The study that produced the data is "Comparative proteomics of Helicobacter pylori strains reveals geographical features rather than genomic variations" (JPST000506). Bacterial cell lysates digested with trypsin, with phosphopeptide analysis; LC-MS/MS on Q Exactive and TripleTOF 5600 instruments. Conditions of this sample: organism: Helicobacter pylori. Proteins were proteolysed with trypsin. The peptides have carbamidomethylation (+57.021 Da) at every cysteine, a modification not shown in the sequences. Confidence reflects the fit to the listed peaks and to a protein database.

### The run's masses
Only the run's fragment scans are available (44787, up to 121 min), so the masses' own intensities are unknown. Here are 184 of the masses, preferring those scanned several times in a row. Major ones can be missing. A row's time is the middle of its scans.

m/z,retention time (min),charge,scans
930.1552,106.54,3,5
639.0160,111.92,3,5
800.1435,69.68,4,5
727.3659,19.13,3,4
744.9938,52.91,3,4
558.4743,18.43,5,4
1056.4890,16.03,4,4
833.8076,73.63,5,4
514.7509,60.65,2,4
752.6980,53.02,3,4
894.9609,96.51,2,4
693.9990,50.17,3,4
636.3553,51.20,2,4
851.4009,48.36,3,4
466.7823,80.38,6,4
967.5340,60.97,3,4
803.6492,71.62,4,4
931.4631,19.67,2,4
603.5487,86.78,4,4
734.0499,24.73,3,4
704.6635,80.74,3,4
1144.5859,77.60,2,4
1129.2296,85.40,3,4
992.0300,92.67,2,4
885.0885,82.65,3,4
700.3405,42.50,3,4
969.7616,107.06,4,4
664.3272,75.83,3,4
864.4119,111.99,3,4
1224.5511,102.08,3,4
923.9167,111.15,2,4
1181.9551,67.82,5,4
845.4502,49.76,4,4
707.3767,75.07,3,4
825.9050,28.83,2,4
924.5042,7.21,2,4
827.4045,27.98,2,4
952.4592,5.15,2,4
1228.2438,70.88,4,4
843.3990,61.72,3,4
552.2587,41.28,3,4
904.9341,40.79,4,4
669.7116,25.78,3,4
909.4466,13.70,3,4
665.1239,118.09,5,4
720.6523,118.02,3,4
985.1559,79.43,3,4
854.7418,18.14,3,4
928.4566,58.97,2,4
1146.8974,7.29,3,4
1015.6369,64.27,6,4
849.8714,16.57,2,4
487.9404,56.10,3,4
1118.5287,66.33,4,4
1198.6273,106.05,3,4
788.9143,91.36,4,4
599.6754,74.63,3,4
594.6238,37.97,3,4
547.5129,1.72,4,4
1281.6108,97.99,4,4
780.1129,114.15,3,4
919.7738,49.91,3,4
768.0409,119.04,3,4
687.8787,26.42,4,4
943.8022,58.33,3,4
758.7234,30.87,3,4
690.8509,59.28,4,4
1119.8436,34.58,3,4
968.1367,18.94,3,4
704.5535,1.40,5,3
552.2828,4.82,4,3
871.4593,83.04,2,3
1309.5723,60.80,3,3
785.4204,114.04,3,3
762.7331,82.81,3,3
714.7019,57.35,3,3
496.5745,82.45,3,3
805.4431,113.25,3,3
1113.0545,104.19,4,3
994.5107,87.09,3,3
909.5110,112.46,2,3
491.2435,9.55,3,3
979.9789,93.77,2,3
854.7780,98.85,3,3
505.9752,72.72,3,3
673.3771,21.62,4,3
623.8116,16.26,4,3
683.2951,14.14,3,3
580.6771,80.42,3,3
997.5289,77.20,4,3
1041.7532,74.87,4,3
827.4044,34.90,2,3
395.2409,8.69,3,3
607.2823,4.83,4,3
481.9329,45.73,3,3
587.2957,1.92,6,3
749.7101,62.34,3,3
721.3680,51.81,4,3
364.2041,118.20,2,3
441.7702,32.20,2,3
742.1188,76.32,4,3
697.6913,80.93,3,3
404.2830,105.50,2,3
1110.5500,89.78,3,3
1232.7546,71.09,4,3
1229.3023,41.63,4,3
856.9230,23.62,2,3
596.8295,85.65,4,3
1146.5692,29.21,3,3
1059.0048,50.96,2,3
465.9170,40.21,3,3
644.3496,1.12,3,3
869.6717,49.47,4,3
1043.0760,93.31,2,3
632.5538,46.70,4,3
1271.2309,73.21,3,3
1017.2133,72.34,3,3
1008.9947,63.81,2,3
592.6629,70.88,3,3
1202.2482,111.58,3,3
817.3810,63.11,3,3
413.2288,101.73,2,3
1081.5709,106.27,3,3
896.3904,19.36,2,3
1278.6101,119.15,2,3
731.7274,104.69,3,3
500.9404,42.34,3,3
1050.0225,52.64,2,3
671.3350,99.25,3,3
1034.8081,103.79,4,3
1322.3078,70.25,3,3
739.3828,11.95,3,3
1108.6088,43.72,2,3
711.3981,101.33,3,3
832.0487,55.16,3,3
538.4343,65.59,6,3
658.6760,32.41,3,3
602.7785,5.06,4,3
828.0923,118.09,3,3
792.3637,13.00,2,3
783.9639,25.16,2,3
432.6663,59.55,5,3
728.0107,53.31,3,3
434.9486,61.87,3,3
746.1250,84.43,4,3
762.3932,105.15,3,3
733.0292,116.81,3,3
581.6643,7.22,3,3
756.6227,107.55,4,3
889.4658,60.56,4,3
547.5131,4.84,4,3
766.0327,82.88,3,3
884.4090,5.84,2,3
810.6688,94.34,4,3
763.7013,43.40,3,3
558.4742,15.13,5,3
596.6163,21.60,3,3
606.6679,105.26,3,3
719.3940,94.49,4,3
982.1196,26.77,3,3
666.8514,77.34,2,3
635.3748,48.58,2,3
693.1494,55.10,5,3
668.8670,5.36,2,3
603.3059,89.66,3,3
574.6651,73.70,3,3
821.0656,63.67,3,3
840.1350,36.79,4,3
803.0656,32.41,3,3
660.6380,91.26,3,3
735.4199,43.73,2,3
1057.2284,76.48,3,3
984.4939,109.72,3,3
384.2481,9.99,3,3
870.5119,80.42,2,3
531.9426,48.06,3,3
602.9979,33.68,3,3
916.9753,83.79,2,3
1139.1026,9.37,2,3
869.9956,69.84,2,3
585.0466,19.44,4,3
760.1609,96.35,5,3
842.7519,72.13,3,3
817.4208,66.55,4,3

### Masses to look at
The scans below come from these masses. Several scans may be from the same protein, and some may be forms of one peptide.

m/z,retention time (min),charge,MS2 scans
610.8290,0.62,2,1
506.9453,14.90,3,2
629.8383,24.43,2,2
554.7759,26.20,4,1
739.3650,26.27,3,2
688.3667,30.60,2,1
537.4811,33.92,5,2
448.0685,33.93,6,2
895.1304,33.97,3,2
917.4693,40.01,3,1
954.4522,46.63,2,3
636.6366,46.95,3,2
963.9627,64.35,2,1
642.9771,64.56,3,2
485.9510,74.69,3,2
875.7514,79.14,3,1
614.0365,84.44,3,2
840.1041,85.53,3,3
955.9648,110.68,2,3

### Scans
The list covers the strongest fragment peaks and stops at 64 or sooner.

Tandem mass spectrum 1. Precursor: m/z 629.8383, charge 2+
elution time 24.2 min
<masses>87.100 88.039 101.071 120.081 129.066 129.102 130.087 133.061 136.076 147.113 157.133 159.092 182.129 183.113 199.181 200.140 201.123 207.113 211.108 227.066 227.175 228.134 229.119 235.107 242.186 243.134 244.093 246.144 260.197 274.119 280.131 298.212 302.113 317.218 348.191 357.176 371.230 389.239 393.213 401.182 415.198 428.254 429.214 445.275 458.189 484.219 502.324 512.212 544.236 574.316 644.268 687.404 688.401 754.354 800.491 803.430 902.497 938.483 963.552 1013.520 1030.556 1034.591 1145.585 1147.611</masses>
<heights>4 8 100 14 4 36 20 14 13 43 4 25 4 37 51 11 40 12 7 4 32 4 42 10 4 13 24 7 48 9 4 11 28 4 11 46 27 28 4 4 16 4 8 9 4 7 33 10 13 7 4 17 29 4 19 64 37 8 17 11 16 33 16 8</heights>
Marked peaks: D immonium at 88.04, Q immonium at 101.07, y1-H2O at 129.10, y1-NH3 at 130.09, y1 at 147.11, W immonium at 159.09, int QV-CO at 200.14, a2 at 201.12, b2-H2O at 211.11, int QV at 228.13, b2 at 229.12, y2-H2O at 242.19, int LE at 243.13, int DQ at 244.09, y2 at 260.20, int DW-CO at 274.12, int DW at 302.11, b3 at 357.18, y3-H2O at 371.23, y3 at 389.24, y6-H2O^2+ at 393.21, int VDW at 401.18, int DWL at 415.20, int WLE at 429.21, int DQVD at 458.19, y4 at 502.32, int DWLE at 544.24, y5 at 688.40, y6 at 803.43, y7 at 902.50, y8 at 1030.56, y9 at 1145.59
Best candidate: LDQVDWLELK
Chance of being right: 99%

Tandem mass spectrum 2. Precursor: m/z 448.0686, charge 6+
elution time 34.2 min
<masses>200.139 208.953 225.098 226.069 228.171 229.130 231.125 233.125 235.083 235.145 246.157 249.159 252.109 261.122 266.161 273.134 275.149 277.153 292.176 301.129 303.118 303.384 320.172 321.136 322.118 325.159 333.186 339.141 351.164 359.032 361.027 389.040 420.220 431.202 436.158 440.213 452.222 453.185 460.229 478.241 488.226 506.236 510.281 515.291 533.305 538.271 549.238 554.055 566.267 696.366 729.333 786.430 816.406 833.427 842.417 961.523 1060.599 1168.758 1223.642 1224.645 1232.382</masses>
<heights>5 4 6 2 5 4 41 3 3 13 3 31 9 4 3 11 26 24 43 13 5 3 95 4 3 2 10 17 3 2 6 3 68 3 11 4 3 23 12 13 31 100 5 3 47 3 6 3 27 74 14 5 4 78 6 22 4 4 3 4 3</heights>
Marked peaks: int SH at 225.10, int VK at 228.17, y2-NH3 at 229.13, y2 at 246.16, int LY-CO at 249.16, int HN at 252.11, int KH at 266.16, int HY-CO at 273.13, int LY at 277.15, a2 at 292.18, int HY at 301.13, b2 at 320.17, y3 at 333.19, int NSH at 339.14, y4 at 420.22, b3-H2O at 431.20, int INSH at 452.22, int NSHN at 453.19, a4 at 478.24, b4-H2O at 488.23, b4 at 506.24, y5-H2O at 515.29, y5 at 533.31, y6 at 696.37, y7-NH3 at 816.41, y7 at 833.43, y8 at 961.52, y9 at 1060.60
Best candidate: RYEGINSHNLYLYVKHYLSSAR
Chance of being right: 99%

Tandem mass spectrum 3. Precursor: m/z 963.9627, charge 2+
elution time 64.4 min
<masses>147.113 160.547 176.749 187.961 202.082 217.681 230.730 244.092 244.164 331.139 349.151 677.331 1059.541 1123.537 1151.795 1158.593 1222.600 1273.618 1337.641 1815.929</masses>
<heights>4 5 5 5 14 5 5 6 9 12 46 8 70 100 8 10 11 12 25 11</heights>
Marked peaks: b2 at 202.08, int QD at 244.09, b3-H2O at 331.14, b3 at 349.15, y5 at 677.33, y8-CH4SO at 1059.54, y8 at 1123.54, y9 at 1222.60, y10 at 1337.64
Best candidate: NSFLQDVPYWM[Oxidation]LQNR
Chance of being right: 90%

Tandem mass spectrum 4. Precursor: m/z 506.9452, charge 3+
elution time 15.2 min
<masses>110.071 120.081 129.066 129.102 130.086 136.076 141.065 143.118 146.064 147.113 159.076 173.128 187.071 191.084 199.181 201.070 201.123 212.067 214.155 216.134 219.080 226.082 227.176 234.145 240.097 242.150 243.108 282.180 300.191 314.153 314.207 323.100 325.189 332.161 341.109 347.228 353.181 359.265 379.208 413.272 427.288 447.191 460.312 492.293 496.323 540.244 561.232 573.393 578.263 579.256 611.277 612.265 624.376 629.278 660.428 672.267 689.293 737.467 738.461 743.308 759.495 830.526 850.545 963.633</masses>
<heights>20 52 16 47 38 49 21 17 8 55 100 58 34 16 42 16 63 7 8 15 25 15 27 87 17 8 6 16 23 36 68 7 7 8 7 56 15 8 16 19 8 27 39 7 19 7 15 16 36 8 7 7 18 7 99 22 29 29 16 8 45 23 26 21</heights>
Marked peaks: y1-H2O at 129.10, y1-NH3 at 130.09, y1 at 147.11, a2 at 191.08, b2-H2O at 201.07, y2-H2O at 216.13, b2 at 219.08, y2 at 234.15, int VSI-H2O at 282.18, int VSI at 300.19, b3-H2O at 314.15, int SIL at 314.21, b3 at 332.16, y3 at 347.23, int VSIL at 413.27, int SILI at 427.29, b4 at 447.19, y4 at 460.31, b5 at 561.23, y5 at 573.39, y6 at 660.43, b6-NH3 at 672.27, b6 at 689.29, b7-NH3 at 743.31, y7 at 759.50, y8 at 830.53
Best candidate: MSLDNQAVSILISK
Chance of being right: 99%
Probable co-eluting peptide: DAQQLLIIQHLVK/3 at m/z 506.97, with b2 at 187.07, y3 at 359.27, y4 at 496.32, y6 at 737.47, y7 at 850.55, y8 at 963.63

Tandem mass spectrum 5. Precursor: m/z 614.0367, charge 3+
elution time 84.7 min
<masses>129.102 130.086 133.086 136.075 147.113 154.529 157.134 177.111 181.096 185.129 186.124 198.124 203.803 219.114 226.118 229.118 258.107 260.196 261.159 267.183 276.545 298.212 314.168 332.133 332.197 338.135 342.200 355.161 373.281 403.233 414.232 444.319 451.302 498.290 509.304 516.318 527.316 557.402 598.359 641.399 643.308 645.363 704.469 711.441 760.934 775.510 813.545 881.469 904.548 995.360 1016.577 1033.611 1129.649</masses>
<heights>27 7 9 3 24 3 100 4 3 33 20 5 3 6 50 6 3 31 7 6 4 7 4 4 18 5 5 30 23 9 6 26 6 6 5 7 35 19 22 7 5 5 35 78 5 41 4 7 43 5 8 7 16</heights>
Marked peaks: y1-H2O at 129.10, y1-NH3 at 130.09, y1 at 147.11, a2 at 157.13, b4-NH3^2+ at 177.11, b2 at 185.13, int GK at 186.12, int PQ-CO at 198.12, int AF at 219.11, int PQ at 226.12, int VE at 229.12, int QE at 258.11, y2 at 260.20, int FL at 261.16, int LAI at 298.21, int AFL at 332.20, int VEL at 342.20, int PQE at 355.16, y3 at 373.28, int AFLA at 403.23, int GKVE at 414.23, y4 at 444.32, b5-H2O at 451.30, y5 at 557.40, b6 at 598.36, y6 at 704.47, b7 at 711.44, y7 at 775.51, y8 at 904.55, y10 at 1129.65
Best candidate: AIGKVELPQEAFLAILK
Chance of being right: 99%

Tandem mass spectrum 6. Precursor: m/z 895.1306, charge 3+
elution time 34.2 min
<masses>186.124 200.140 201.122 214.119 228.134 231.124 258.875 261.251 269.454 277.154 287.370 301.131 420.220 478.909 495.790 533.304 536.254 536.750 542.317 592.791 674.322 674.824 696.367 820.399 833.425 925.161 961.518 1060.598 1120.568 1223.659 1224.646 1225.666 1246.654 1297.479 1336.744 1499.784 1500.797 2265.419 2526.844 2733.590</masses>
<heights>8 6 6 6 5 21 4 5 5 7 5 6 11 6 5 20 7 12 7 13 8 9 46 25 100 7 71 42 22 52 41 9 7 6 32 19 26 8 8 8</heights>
Same neutral mass as scan 2, in a different charge state and at about the same time. The peaks in common include scan 2's y4, y5, y6, y7, y8 and y9.
Marked peaks: int IN-CO at 200.14, int LS at 201.12, int IN at 228.13, int LY at 277.15, int HY at 301.13, y4 at 420.22, y5 at 533.30, b9^2+ at 536.25, b10^2+ at 592.79, b11^2+ at 674.32, b11^2+ M+1 at 674.82, y6 at 696.37, b7 at 820.40, y7 at 833.43, y8 at 961.52, y9 at 1060.60, y10 at 1223.66, y11 at 1336.74, y12 at 1499.78, y12 M+1 at 1500.80
Best candidate: RYEGINSHNLYLYVKHYLSSAR
Chance of being right: 99%

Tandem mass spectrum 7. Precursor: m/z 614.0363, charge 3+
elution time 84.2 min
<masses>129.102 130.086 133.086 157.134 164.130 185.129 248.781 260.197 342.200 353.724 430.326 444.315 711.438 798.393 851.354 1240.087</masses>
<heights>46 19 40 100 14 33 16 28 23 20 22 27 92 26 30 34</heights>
The same precursor as scan 5. The peaks in common include scan 5's b2, b7, y2 and y4.
Marked peaks: y1-H2O at 129.10, y1-NH3 at 130.09, a2 at 157.13, b2 at 185.13, y2 at 260.20, int VEL at 342.20, y4 at 444.32, b7 at 711.44
Best candidate: AIGKVELPQEAFLAILK
Chance of being right: 90%

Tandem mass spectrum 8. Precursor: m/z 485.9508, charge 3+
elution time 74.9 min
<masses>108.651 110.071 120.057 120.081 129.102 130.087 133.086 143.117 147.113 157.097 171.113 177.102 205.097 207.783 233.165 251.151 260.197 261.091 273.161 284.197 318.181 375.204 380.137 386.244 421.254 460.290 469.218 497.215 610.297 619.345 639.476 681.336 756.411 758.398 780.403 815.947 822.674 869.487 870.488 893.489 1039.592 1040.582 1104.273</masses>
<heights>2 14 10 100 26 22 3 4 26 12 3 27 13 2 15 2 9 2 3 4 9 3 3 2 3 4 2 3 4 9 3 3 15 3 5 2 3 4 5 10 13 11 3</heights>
Marked peaks: H immonium at 110.07, F immonium at 120.08, a2 at 129.10, y1-NH3 at 130.09, int LG-CO at 143.12, y1 at 147.11, b2 at 157.10, int LG at 171.11, int GF-CO at 177.10, int GF at 205.10, int LH at 251.15, y2 at 260.20, int ME at 261.09, int LGL at 284.20, int GFL at 318.18, int GFLG at 375.20, int GLLH at 421.25, int HMEV at 497.22, y5 at 619.35, y6 at 756.41, y7 at 869.49, y9 at 1039.59
Best candidate: VGFLGLLHMEVIK
Chance of being right: 99%

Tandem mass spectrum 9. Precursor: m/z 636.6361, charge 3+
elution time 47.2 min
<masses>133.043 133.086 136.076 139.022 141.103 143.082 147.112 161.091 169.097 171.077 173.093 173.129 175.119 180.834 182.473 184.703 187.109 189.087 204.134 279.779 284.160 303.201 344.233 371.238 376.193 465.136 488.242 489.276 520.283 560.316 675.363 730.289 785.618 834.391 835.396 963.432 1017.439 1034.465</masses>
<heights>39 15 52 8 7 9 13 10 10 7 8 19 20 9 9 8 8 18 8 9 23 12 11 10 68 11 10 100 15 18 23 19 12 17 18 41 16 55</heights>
Marked peaks: C(cam) immonium at 133.04, a2 at 161.09, b2-H2O at 171.08, y1 at 175.12, b2 at 189.09, b3-H2O at 284.16, y3 at 376.19, b5 at 488.24, y4 at 489.28, y5 at 560.32, y7 at 834.39, y7 M+1 at 835.40, y8 at 963.43, y9-NH3 at 1017.44, y9 at 1034.47
Best candidate: STLADCLIAECNAISNR
Chance of being right: 99%

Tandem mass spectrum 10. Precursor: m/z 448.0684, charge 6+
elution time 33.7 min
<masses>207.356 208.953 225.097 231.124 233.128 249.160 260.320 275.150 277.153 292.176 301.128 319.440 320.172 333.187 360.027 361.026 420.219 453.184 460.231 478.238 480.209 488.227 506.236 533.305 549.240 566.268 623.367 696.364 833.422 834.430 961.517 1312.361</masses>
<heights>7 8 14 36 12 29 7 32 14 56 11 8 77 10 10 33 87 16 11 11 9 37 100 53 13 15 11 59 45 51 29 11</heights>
The same precursor as scan 2. The peaks in common include scan 2's b2, b4, y3, y4, y5, y6, y7 and y8.
Marked peaks: int SH at 225.10, int LY-CO at 249.16, int LY at 277.15, a2 at 292.18, int HY at 301.13, b2 at 320.17, y3 at 333.19, y4 at 420.22, int NSHN at 453.18, a4 at 478.24, b4-H2O at 488.23, b4 at 506.24, y5 at 533.31, y6 at 696.36, y7 at 833.42, y8 at 961.52
Best candidate: RYEGINSHNLYLYVKHYLSSAR
Chance of being right: 90%

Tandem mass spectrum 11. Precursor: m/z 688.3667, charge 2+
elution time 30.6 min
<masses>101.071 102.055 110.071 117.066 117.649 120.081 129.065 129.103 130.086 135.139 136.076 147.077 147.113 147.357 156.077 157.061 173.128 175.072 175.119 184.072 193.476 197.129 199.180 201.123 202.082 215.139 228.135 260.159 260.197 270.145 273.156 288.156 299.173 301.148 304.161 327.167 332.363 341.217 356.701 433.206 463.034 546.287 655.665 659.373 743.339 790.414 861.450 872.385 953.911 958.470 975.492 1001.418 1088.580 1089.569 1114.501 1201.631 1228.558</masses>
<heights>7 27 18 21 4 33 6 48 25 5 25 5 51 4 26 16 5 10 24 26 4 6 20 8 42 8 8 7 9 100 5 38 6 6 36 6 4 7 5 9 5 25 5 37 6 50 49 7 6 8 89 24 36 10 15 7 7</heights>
Marked peaks: E immonium at 102.06, a2 at 147.08, b2-H2O at 157.06, int SL-CO at 173.13, b2 at 175.07, y1 at 175.12, int SL at 201.12, int LN at 228.14, a3 at 260.16, b3-H2O at 270.15, b3 at 288.16, int LNA at 299.17, y2 at 304.16, int LLN at 341.22, y3 at 433.21, y4 at 546.29, y5 at 659.37, y6 at 790.41, y7 at 861.45, y8-NH3 at 958.47, y8 at 975.49, y9 at 1088.58
Best candidate: SSLLNAMLLEER
Chance of being right: 99%

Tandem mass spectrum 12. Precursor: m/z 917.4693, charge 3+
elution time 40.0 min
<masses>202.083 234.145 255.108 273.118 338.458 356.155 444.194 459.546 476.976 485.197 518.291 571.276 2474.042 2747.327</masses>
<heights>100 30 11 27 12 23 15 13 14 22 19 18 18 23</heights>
Marked peaks: b2 at 202.08, y2 at 234.15, b3-H2O at 255.11, b3 at 273.12, b4-H2O at 356.16, b5-H2O at 485.20, y5 at 518.29
Best candidate: SNATEILDNEEVLSYRGDIINGISK
Chance of being right: 60%
Also possible: none of these, probability 40%

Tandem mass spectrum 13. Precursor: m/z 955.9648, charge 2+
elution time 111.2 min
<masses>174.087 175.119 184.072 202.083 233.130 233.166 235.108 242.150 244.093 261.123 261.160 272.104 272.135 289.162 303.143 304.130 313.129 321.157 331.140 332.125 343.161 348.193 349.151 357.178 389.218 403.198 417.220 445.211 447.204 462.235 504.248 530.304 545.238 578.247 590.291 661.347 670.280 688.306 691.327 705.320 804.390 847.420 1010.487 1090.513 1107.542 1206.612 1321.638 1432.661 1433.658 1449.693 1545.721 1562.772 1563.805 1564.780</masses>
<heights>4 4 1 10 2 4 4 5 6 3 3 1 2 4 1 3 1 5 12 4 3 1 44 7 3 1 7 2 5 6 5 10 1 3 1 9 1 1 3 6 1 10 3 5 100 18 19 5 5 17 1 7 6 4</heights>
Relative to scan 3, the neutral mass is about 16.00 Da lighter. Recurring here: scan 3's b2 and b3. Moved by the same mass: that scan's y5 to 661.35, y8 to 1107.54, y9 to 1206.61, y10 to 1321.64.
Marked peaks: a2 at 174.09, y1 at 175.12, b2-H2O at 184.07, b2 at 202.08, int PY-CO at 233.13, int FL-CO at 233.17, int SF at 235.11, int LQ at 242.15, int QD at 244.09, int PY at 261.12, int FL at 261.16, y2-NH3 at 272.14, y2 at 289.16, a3 at 321.16, b3-H2O at 331.14, b3-NH3 at 332.13, int QDV at 343.16, int SFL at 348.19, b3 at 349.15, int LQD at 357.18, int FLQ at 389.22, y3 at 417.22, b4-NH3 at 445.21, int PYW at 447.20, b4 at 462.24, int FLQD at 504.25, y4 at 530.30, int PYWM at 578.25, b5 at 590.29, y5 at 661.35, int PYWML at 691.33, b6 at 705.32, b7 at 804.39, y6 at 847.42, y7 at 1010.49, y8-NH3 at 1090.51, y8 at 1107.54, y9 at 1206.61, y10 at 1321.64, y11-NH3 at 1432.66, y11-NH3 M+1 at 1433.66, y11 at 1449.69, y12 at 1562.77
Best candidate: NSFLQDVPYWMLQNR
Chance of being right: 99%

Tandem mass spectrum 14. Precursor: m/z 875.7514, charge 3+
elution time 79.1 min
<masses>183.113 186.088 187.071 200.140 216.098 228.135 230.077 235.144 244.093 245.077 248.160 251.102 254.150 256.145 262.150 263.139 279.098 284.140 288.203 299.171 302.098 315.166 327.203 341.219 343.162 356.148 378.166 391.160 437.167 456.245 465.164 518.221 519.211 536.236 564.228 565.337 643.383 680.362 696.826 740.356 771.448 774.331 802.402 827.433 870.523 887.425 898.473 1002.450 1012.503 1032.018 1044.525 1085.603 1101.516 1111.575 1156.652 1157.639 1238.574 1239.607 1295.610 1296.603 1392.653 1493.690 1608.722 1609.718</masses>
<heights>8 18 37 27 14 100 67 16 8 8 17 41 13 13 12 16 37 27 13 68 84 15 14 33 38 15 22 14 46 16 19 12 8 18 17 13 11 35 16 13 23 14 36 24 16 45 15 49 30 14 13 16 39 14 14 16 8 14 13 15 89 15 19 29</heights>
Marked peaks: b2 at 187.07, y2 at 262.15, b3 at 302.10, int VLN at 327.20, int LNL at 341.22, int DYV at 378.17, a4 at 437.17, int NLID at 456.25, b4 at 465.16, a5 at 536.24, b5 at 564.23, y12^2+ at 696.83, y6 at 740.36, b7-NH3 at 774.33, y7 at 887.43, y8 at 1002.45, y9 at 1101.52, y10 at 1238.57, y11 at 1295.61, y11 M+1 at 1296.60, y12 at 1392.65, y13 at 1493.69, y14 at 1608.72, y14 M+1 at 1609.72
Best candidate: GEDYVLNLIDTPGHVDFSYEVSR
Chance of being right: 99%

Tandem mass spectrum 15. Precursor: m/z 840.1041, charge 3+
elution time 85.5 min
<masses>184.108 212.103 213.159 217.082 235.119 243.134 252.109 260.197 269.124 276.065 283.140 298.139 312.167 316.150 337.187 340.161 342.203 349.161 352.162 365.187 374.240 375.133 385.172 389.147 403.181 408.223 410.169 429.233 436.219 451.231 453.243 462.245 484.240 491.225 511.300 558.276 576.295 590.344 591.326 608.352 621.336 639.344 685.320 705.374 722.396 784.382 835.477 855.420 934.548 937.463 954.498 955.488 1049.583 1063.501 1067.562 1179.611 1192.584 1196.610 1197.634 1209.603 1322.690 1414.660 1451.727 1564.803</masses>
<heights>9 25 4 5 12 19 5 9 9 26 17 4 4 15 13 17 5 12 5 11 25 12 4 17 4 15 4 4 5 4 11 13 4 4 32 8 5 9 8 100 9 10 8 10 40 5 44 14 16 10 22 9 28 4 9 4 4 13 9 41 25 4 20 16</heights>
Marked peaks: int PN-CO at 184.11, int PN at 212.10, int VL at 213.16, int SE at 217.08, int PH at 235.12, int LE at 243.13, int HN at 252.11, y2 at 260.20, int GPN at 269.12, int CD at 276.07, int PNA at 283.14, int VSE-H2O at 298.14, int VSE at 316.15, int GPNA at 340.16, int EVL at 342.20, int NPH at 349.16, b4-NH3 at 365.19, y3 at 374.24, int CDV at 375.13, int LCD at 389.15, int SVSE at 403.18, int SEVL at 429.23, b5-NH3 at 436.22, b5 at 453.24, int LNPH at 462.25, y4 at 511.30, y5-NH3 at 591.33, y5 at 608.35, b7-H2O at 621.34, b7 at 639.34, y6-NH3 at 705.37, y6 at 722.40, y7 at 835.48, b9 at 855.42, y8 at 934.55, b10-NH3 at 937.46, b10 at 954.50, y9 at 1049.58, b11 at 1067.56, y10-NH3 at 1192.58, b12 at 1196.61, y10 at 1209.60, y11 at 1322.69, y12 at 1451.73, y13 at 1564.80
Best candidate: IGPNASVSEVLELCDVLNPHNIK
Chance of being right: 50%
Also possible: IGPNASVSEVLELCDVLNPHNLK, probability 50%
The sequence fits with Ile and with Leu.

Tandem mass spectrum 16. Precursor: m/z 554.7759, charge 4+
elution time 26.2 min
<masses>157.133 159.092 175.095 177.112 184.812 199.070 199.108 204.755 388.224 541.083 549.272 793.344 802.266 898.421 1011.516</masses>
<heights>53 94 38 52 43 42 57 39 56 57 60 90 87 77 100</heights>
Marked peaks: W immonium at 159.09, b3-H2O^2+ at 177.11, y4 at 549.27, y6 at 793.34, b7 at 898.42, b8 at 1011.52
Best candidate: LKEDPEWILIADDECLEK
Chance of being right: 30%
Also possible: LKEDPEWLLIADDECLEK, probability 30%; none of these, probability 40%
The sequence fits with Ile and with Leu.

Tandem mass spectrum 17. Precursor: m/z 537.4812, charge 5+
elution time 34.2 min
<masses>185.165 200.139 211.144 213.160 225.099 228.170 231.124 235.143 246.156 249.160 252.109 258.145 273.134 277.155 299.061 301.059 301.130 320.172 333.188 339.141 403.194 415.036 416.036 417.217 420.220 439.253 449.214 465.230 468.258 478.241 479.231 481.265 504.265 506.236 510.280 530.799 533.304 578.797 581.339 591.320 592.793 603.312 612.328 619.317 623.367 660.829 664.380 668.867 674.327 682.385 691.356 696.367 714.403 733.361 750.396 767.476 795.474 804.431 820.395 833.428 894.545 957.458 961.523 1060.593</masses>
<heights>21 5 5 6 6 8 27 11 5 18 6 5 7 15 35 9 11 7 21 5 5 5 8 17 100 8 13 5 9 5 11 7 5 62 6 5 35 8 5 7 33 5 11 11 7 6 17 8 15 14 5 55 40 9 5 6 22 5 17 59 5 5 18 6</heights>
The same neutral mass as scan 6, at another charge and at about the same time. Shared peaks include that scan's b10^2+, b11^2+, y4, y5, y6, y7, y8 and y9.
Marked peaks: int SH at 225.10, int VK at 228.17, y2 at 246.16, int LY-CO at 249.16, int HN at 252.11, int HY-CO at 273.13, int LY at 277.16, int HY at 301.13, b2 at 320.17, y3 at 333.19, int NSH at 339.14, y4-NH3 at 403.19, y7^2+ at 417.22, y4 at 420.22, b3 at 449.21, a4 at 478.24, b8^2+ at 479.23, y8^2+ at 481.27, b4 at 506.24, y9^2+ at 530.80, y5 at 533.30, b10^2+ at 592.79, y10^2+ at 612.33, b5 at 619.32, y11^2+ at 668.87, b11^2+ at 674.33, y6 at 696.37, b6 at 733.36, y12^2+ at 750.40, b7 at 820.40, y7 at 833.43, b8 at 957.46, y8 at 961.52, y9 at 1060.59
Best candidate: RYEGINSHNLYLYVKHYLSSAR
Chance of being right: 99%
Probable co-eluting peptide: RVPDLTLVPLLDEK/3 at m/z 536.65, with b4 at 468.26, y4 at 504.27, b5 at 581.34, b6 at 682.39, y6 at 714.40, b7 at 795.47, b8 at 894.55

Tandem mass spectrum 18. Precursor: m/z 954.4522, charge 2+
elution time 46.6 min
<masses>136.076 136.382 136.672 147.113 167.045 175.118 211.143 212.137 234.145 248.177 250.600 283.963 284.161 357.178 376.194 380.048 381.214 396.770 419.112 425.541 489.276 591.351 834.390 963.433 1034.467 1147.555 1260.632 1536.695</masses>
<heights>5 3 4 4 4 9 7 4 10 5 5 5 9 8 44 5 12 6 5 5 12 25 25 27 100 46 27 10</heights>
Same neutral mass as scan 9, in a different charge state. The peaks in common include that scan's y1, y3, y4, y7, y8 and y9.
Marked peaks: y1 at 175.12, b3-H2O at 284.16, y3 at 376.19, y4 at 489.28, y7 at 834.39, y8 at 963.43, y9 at 1034.47, y10 at 1147.56, y11 at 1260.63
Best candidate: STLADCLIAECNAISNR
Chance of being right: 99%

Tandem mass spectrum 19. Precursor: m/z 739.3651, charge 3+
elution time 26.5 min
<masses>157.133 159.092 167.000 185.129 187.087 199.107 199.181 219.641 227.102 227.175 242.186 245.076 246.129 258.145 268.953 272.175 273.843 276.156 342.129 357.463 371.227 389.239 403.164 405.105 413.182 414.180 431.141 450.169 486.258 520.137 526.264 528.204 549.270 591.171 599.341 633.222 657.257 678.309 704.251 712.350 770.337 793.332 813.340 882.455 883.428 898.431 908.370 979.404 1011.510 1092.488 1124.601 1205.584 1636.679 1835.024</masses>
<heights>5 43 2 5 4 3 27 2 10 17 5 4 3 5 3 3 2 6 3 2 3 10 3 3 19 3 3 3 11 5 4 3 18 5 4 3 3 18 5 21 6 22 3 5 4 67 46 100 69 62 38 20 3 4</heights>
Marked peaks: int IA-CO at 157.13, W immonium at 159.09, int IA at 185.13, int PE-CO at 199.11, int IL-CO at 199.18, int PE at 227.10, int IL at 227.18, b2 at 242.19, int ED at 245.08, y2-H2O at 258.15, y2 at 276.16, int EDP at 342.13, b3 at 371.23, y3 at 389.24, int ECL at 403.16, int DEC at 405.11, int PEW at 413.18, int ADDE at 431.14, b4 at 486.26, int DDEC at 520.14, int PEWI at 526.26, y4 at 549.27, y5 at 678.31, b6 at 712.35, y6 at 793.33, b7 at 898.43, y7 at 908.37, y8 at 979.40, b8 at 1011.51, y9 at 1092.49, b9 at 1124.60, y10 at 1205.58
Best candidate: LKEDPEWILIADDECLEK
Chance of being right: 50%
Also possible: LKEDPEWLLIADDECLEK, probability 50%
The sequence fits with Ile and with Leu.

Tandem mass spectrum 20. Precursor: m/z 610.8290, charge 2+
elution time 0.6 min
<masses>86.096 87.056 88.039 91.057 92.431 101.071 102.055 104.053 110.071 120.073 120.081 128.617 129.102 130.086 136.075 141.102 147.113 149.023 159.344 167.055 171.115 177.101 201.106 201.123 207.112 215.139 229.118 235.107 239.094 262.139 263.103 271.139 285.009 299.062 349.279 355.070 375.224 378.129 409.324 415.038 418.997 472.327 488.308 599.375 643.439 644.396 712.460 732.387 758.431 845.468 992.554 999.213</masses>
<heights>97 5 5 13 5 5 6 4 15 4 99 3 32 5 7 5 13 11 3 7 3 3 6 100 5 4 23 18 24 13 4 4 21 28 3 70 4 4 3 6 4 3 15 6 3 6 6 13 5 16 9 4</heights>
Marked peaks: L/I immonium at 86.10, N immonium at 87.06, a1 at 88.04, F immonium at 120.08, y1-H2O at 129.10, y1-NH3 at 130.09, y1 at 147.11, a2 at 201.12, int FS-CO at 207.11, b2 at 229.12, int FS at 235.11, y2 at 262.14, int NGV at 271.14, y3 at 375.22, y4 at 488.31, y6 at 644.40, y8 at 845.47
Best candidate: DIFSNGVLLDK
Chance of being right: 99%

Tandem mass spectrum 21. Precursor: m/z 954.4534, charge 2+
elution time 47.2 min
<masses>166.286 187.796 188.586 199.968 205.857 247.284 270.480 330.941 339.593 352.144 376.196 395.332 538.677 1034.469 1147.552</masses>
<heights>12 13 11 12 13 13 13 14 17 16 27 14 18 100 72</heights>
Same precursor as scan 18. Recurring here: scan 18's y3, y9 and y10.
Marked peaks: y3 at 376.20, y9 at 1034.47, y10 at 1147.55
Best candidate: STLADCLIAECNAISNR
Chance of being right: 60%
Also possible: none of these, probability 40%

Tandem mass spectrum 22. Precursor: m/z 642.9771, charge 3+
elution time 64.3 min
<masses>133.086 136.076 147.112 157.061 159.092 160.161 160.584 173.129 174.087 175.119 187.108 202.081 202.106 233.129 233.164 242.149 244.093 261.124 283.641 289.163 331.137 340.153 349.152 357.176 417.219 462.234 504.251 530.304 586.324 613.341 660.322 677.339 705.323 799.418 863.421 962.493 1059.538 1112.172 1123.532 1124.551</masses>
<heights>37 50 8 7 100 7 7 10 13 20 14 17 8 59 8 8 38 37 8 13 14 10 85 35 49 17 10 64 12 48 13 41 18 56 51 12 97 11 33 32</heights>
Same neutral mass as scan 3, at another charge and at about the same time. The peaks in common include that scan's b2, b3, y5 and y8.
Marked peaks: Y immonium at 136.08, W immonium at 159.09, a2 at 174.09, y1 at 175.12, b2 at 202.08, int PY-CO at 233.13, int LQ at 242.15, int QD at 244.09, int PY at 261.12, y2 at 289.16, b3-H2O at 331.14, b3 at 349.15, int LQD at 357.18, y3 at 417.22, b4 at 462.23, y4 at 530.30, y5-CH4SO at 613.34, y5-NH3 at 660.32, y5 at 677.34, b6 at 705.32, y6-CH4SO at 799.42, y6 at 863.42, y8-CH4SO at 1059.54, y8 at 1123.53
Best candidate: NSFLQDVPYWM[Oxidation]LQNR
Chance of being right: 99%

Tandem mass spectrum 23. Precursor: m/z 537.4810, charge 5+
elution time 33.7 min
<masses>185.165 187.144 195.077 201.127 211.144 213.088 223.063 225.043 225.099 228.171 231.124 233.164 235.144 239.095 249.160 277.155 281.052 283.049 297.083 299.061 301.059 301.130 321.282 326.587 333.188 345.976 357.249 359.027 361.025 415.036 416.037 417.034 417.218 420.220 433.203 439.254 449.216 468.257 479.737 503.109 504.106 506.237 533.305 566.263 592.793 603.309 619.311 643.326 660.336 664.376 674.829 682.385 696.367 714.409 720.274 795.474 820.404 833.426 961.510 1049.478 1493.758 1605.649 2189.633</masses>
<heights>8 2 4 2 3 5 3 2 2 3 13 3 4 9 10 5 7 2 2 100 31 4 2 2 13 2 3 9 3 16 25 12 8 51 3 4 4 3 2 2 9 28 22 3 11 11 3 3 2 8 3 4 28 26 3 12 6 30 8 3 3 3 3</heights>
Same neutral mass as scan 2, in a different charge state. The peaks in common include that scan's b4, y3, y4, y5, y6, y7 and y8.
Marked peaks: y3 at 333.19, y7^2+ at 417.22, y4 at 420.22, b3 at 449.22, b4 at 506.24, y5 at 533.31, b10^2+ at 592.79, b5 at 619.31, y6 at 696.37, b7 at 820.40, y7 at 833.43, y8 at 961.51
Best candidate: RYEGINSHNLYLYVKHYLSSAR
Chance of being right: 99%

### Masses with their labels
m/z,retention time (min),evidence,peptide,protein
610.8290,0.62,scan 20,DIFSNGVLLDK,mnmE
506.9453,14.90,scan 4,MSLDNQAVSILISK,Tumor necrosis factor alpha-inducing protein (A0A7K1P0X1)
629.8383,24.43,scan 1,LDQVDWLELK,Poly E-rich protein (A0A7K1NYI8)
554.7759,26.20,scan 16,LKEDPEWILIADDECLEK (only a guess),"Poly E-rich protein (A0A7K1NYI8), if the peptide is right"
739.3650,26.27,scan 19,LKEDPEWILIADDECLEK (I or L uncertain),Poly E-rich protein (A0A7K1NYI8)
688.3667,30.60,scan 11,SSLLNAMLLEER,mnmE
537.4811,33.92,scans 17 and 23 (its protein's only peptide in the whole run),RYEGINSHNLYLYVKHYLSSAR,a variant or close relative of rplD (rests on one peptide)
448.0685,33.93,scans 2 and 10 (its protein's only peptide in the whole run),RYEGINSHNLYLYVKHYLSSAR,a variant or close relative of rplD (rests on one peptide)
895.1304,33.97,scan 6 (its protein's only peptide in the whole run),RYEGINSHNLYLYVKHYLSSAR,a variant or close relative of rplD (rests on one peptide)
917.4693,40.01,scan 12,SNATEILDNEEVLSYRGDIINGISK (uncertain),"aroH, if the peptide is right"
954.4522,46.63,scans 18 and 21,STLADCLIAECNAISNR,a variant or close relative of lepA
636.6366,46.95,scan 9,STLADCLIAECNAISNR,a variant or close relative of lepA
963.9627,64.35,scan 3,NSFLQDVPYWM[Oxidation]LQNR,Tumor necrosis factor alpha-inducing protein (A0A7K1P0X1)
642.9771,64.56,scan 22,NSFLQDVPYWM[Oxidation]LQNR,Tumor necrosis factor alpha-inducing protein (A0A7K1P0X1)
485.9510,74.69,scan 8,VGFLGLLHMEVIK,lepA
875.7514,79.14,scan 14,GEDYVLNLIDTPGHVDFSYEVSR,lepA
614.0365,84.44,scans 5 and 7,AIGKVELPQEAFLAILK,lepA
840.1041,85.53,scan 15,IGPNASVSEVLELCDVLNPHNIK (I or L uncertain),aroH
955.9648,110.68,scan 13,NSFLQDVPYWMLQNR,Tumor necrosis factor alpha-inducing protein (A0A7K1P0X1)

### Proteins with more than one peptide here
- Scans 1 and 19: 2 peptides of Poly E-rich protein (F7218_01085, A0A7K1NYI8). These scans cover residues 40-67 of its 452 residues. Scan 16 may belong here too.
- Scans 3, 4, 13 and 22: 2 peptides of Tumor necrosis factor alpha-inducing protein (F7218_05740, A0A7K1P0X1). These scans cover residues 34-48 and 159-172 of its 192 residues.
- Scans 5, 7, 8, 9, 14 and 18: 4 peptides of Elongation factor 4 (lepA, O25122) or of its close relatives. Scan 21 may belong here too.
- Scans 11 and 20: 2 peptides of tRNA modification GTPase MnmE (mnmE, O25991). These scans cover residues 60-70 and 238-249 of its 461 residues.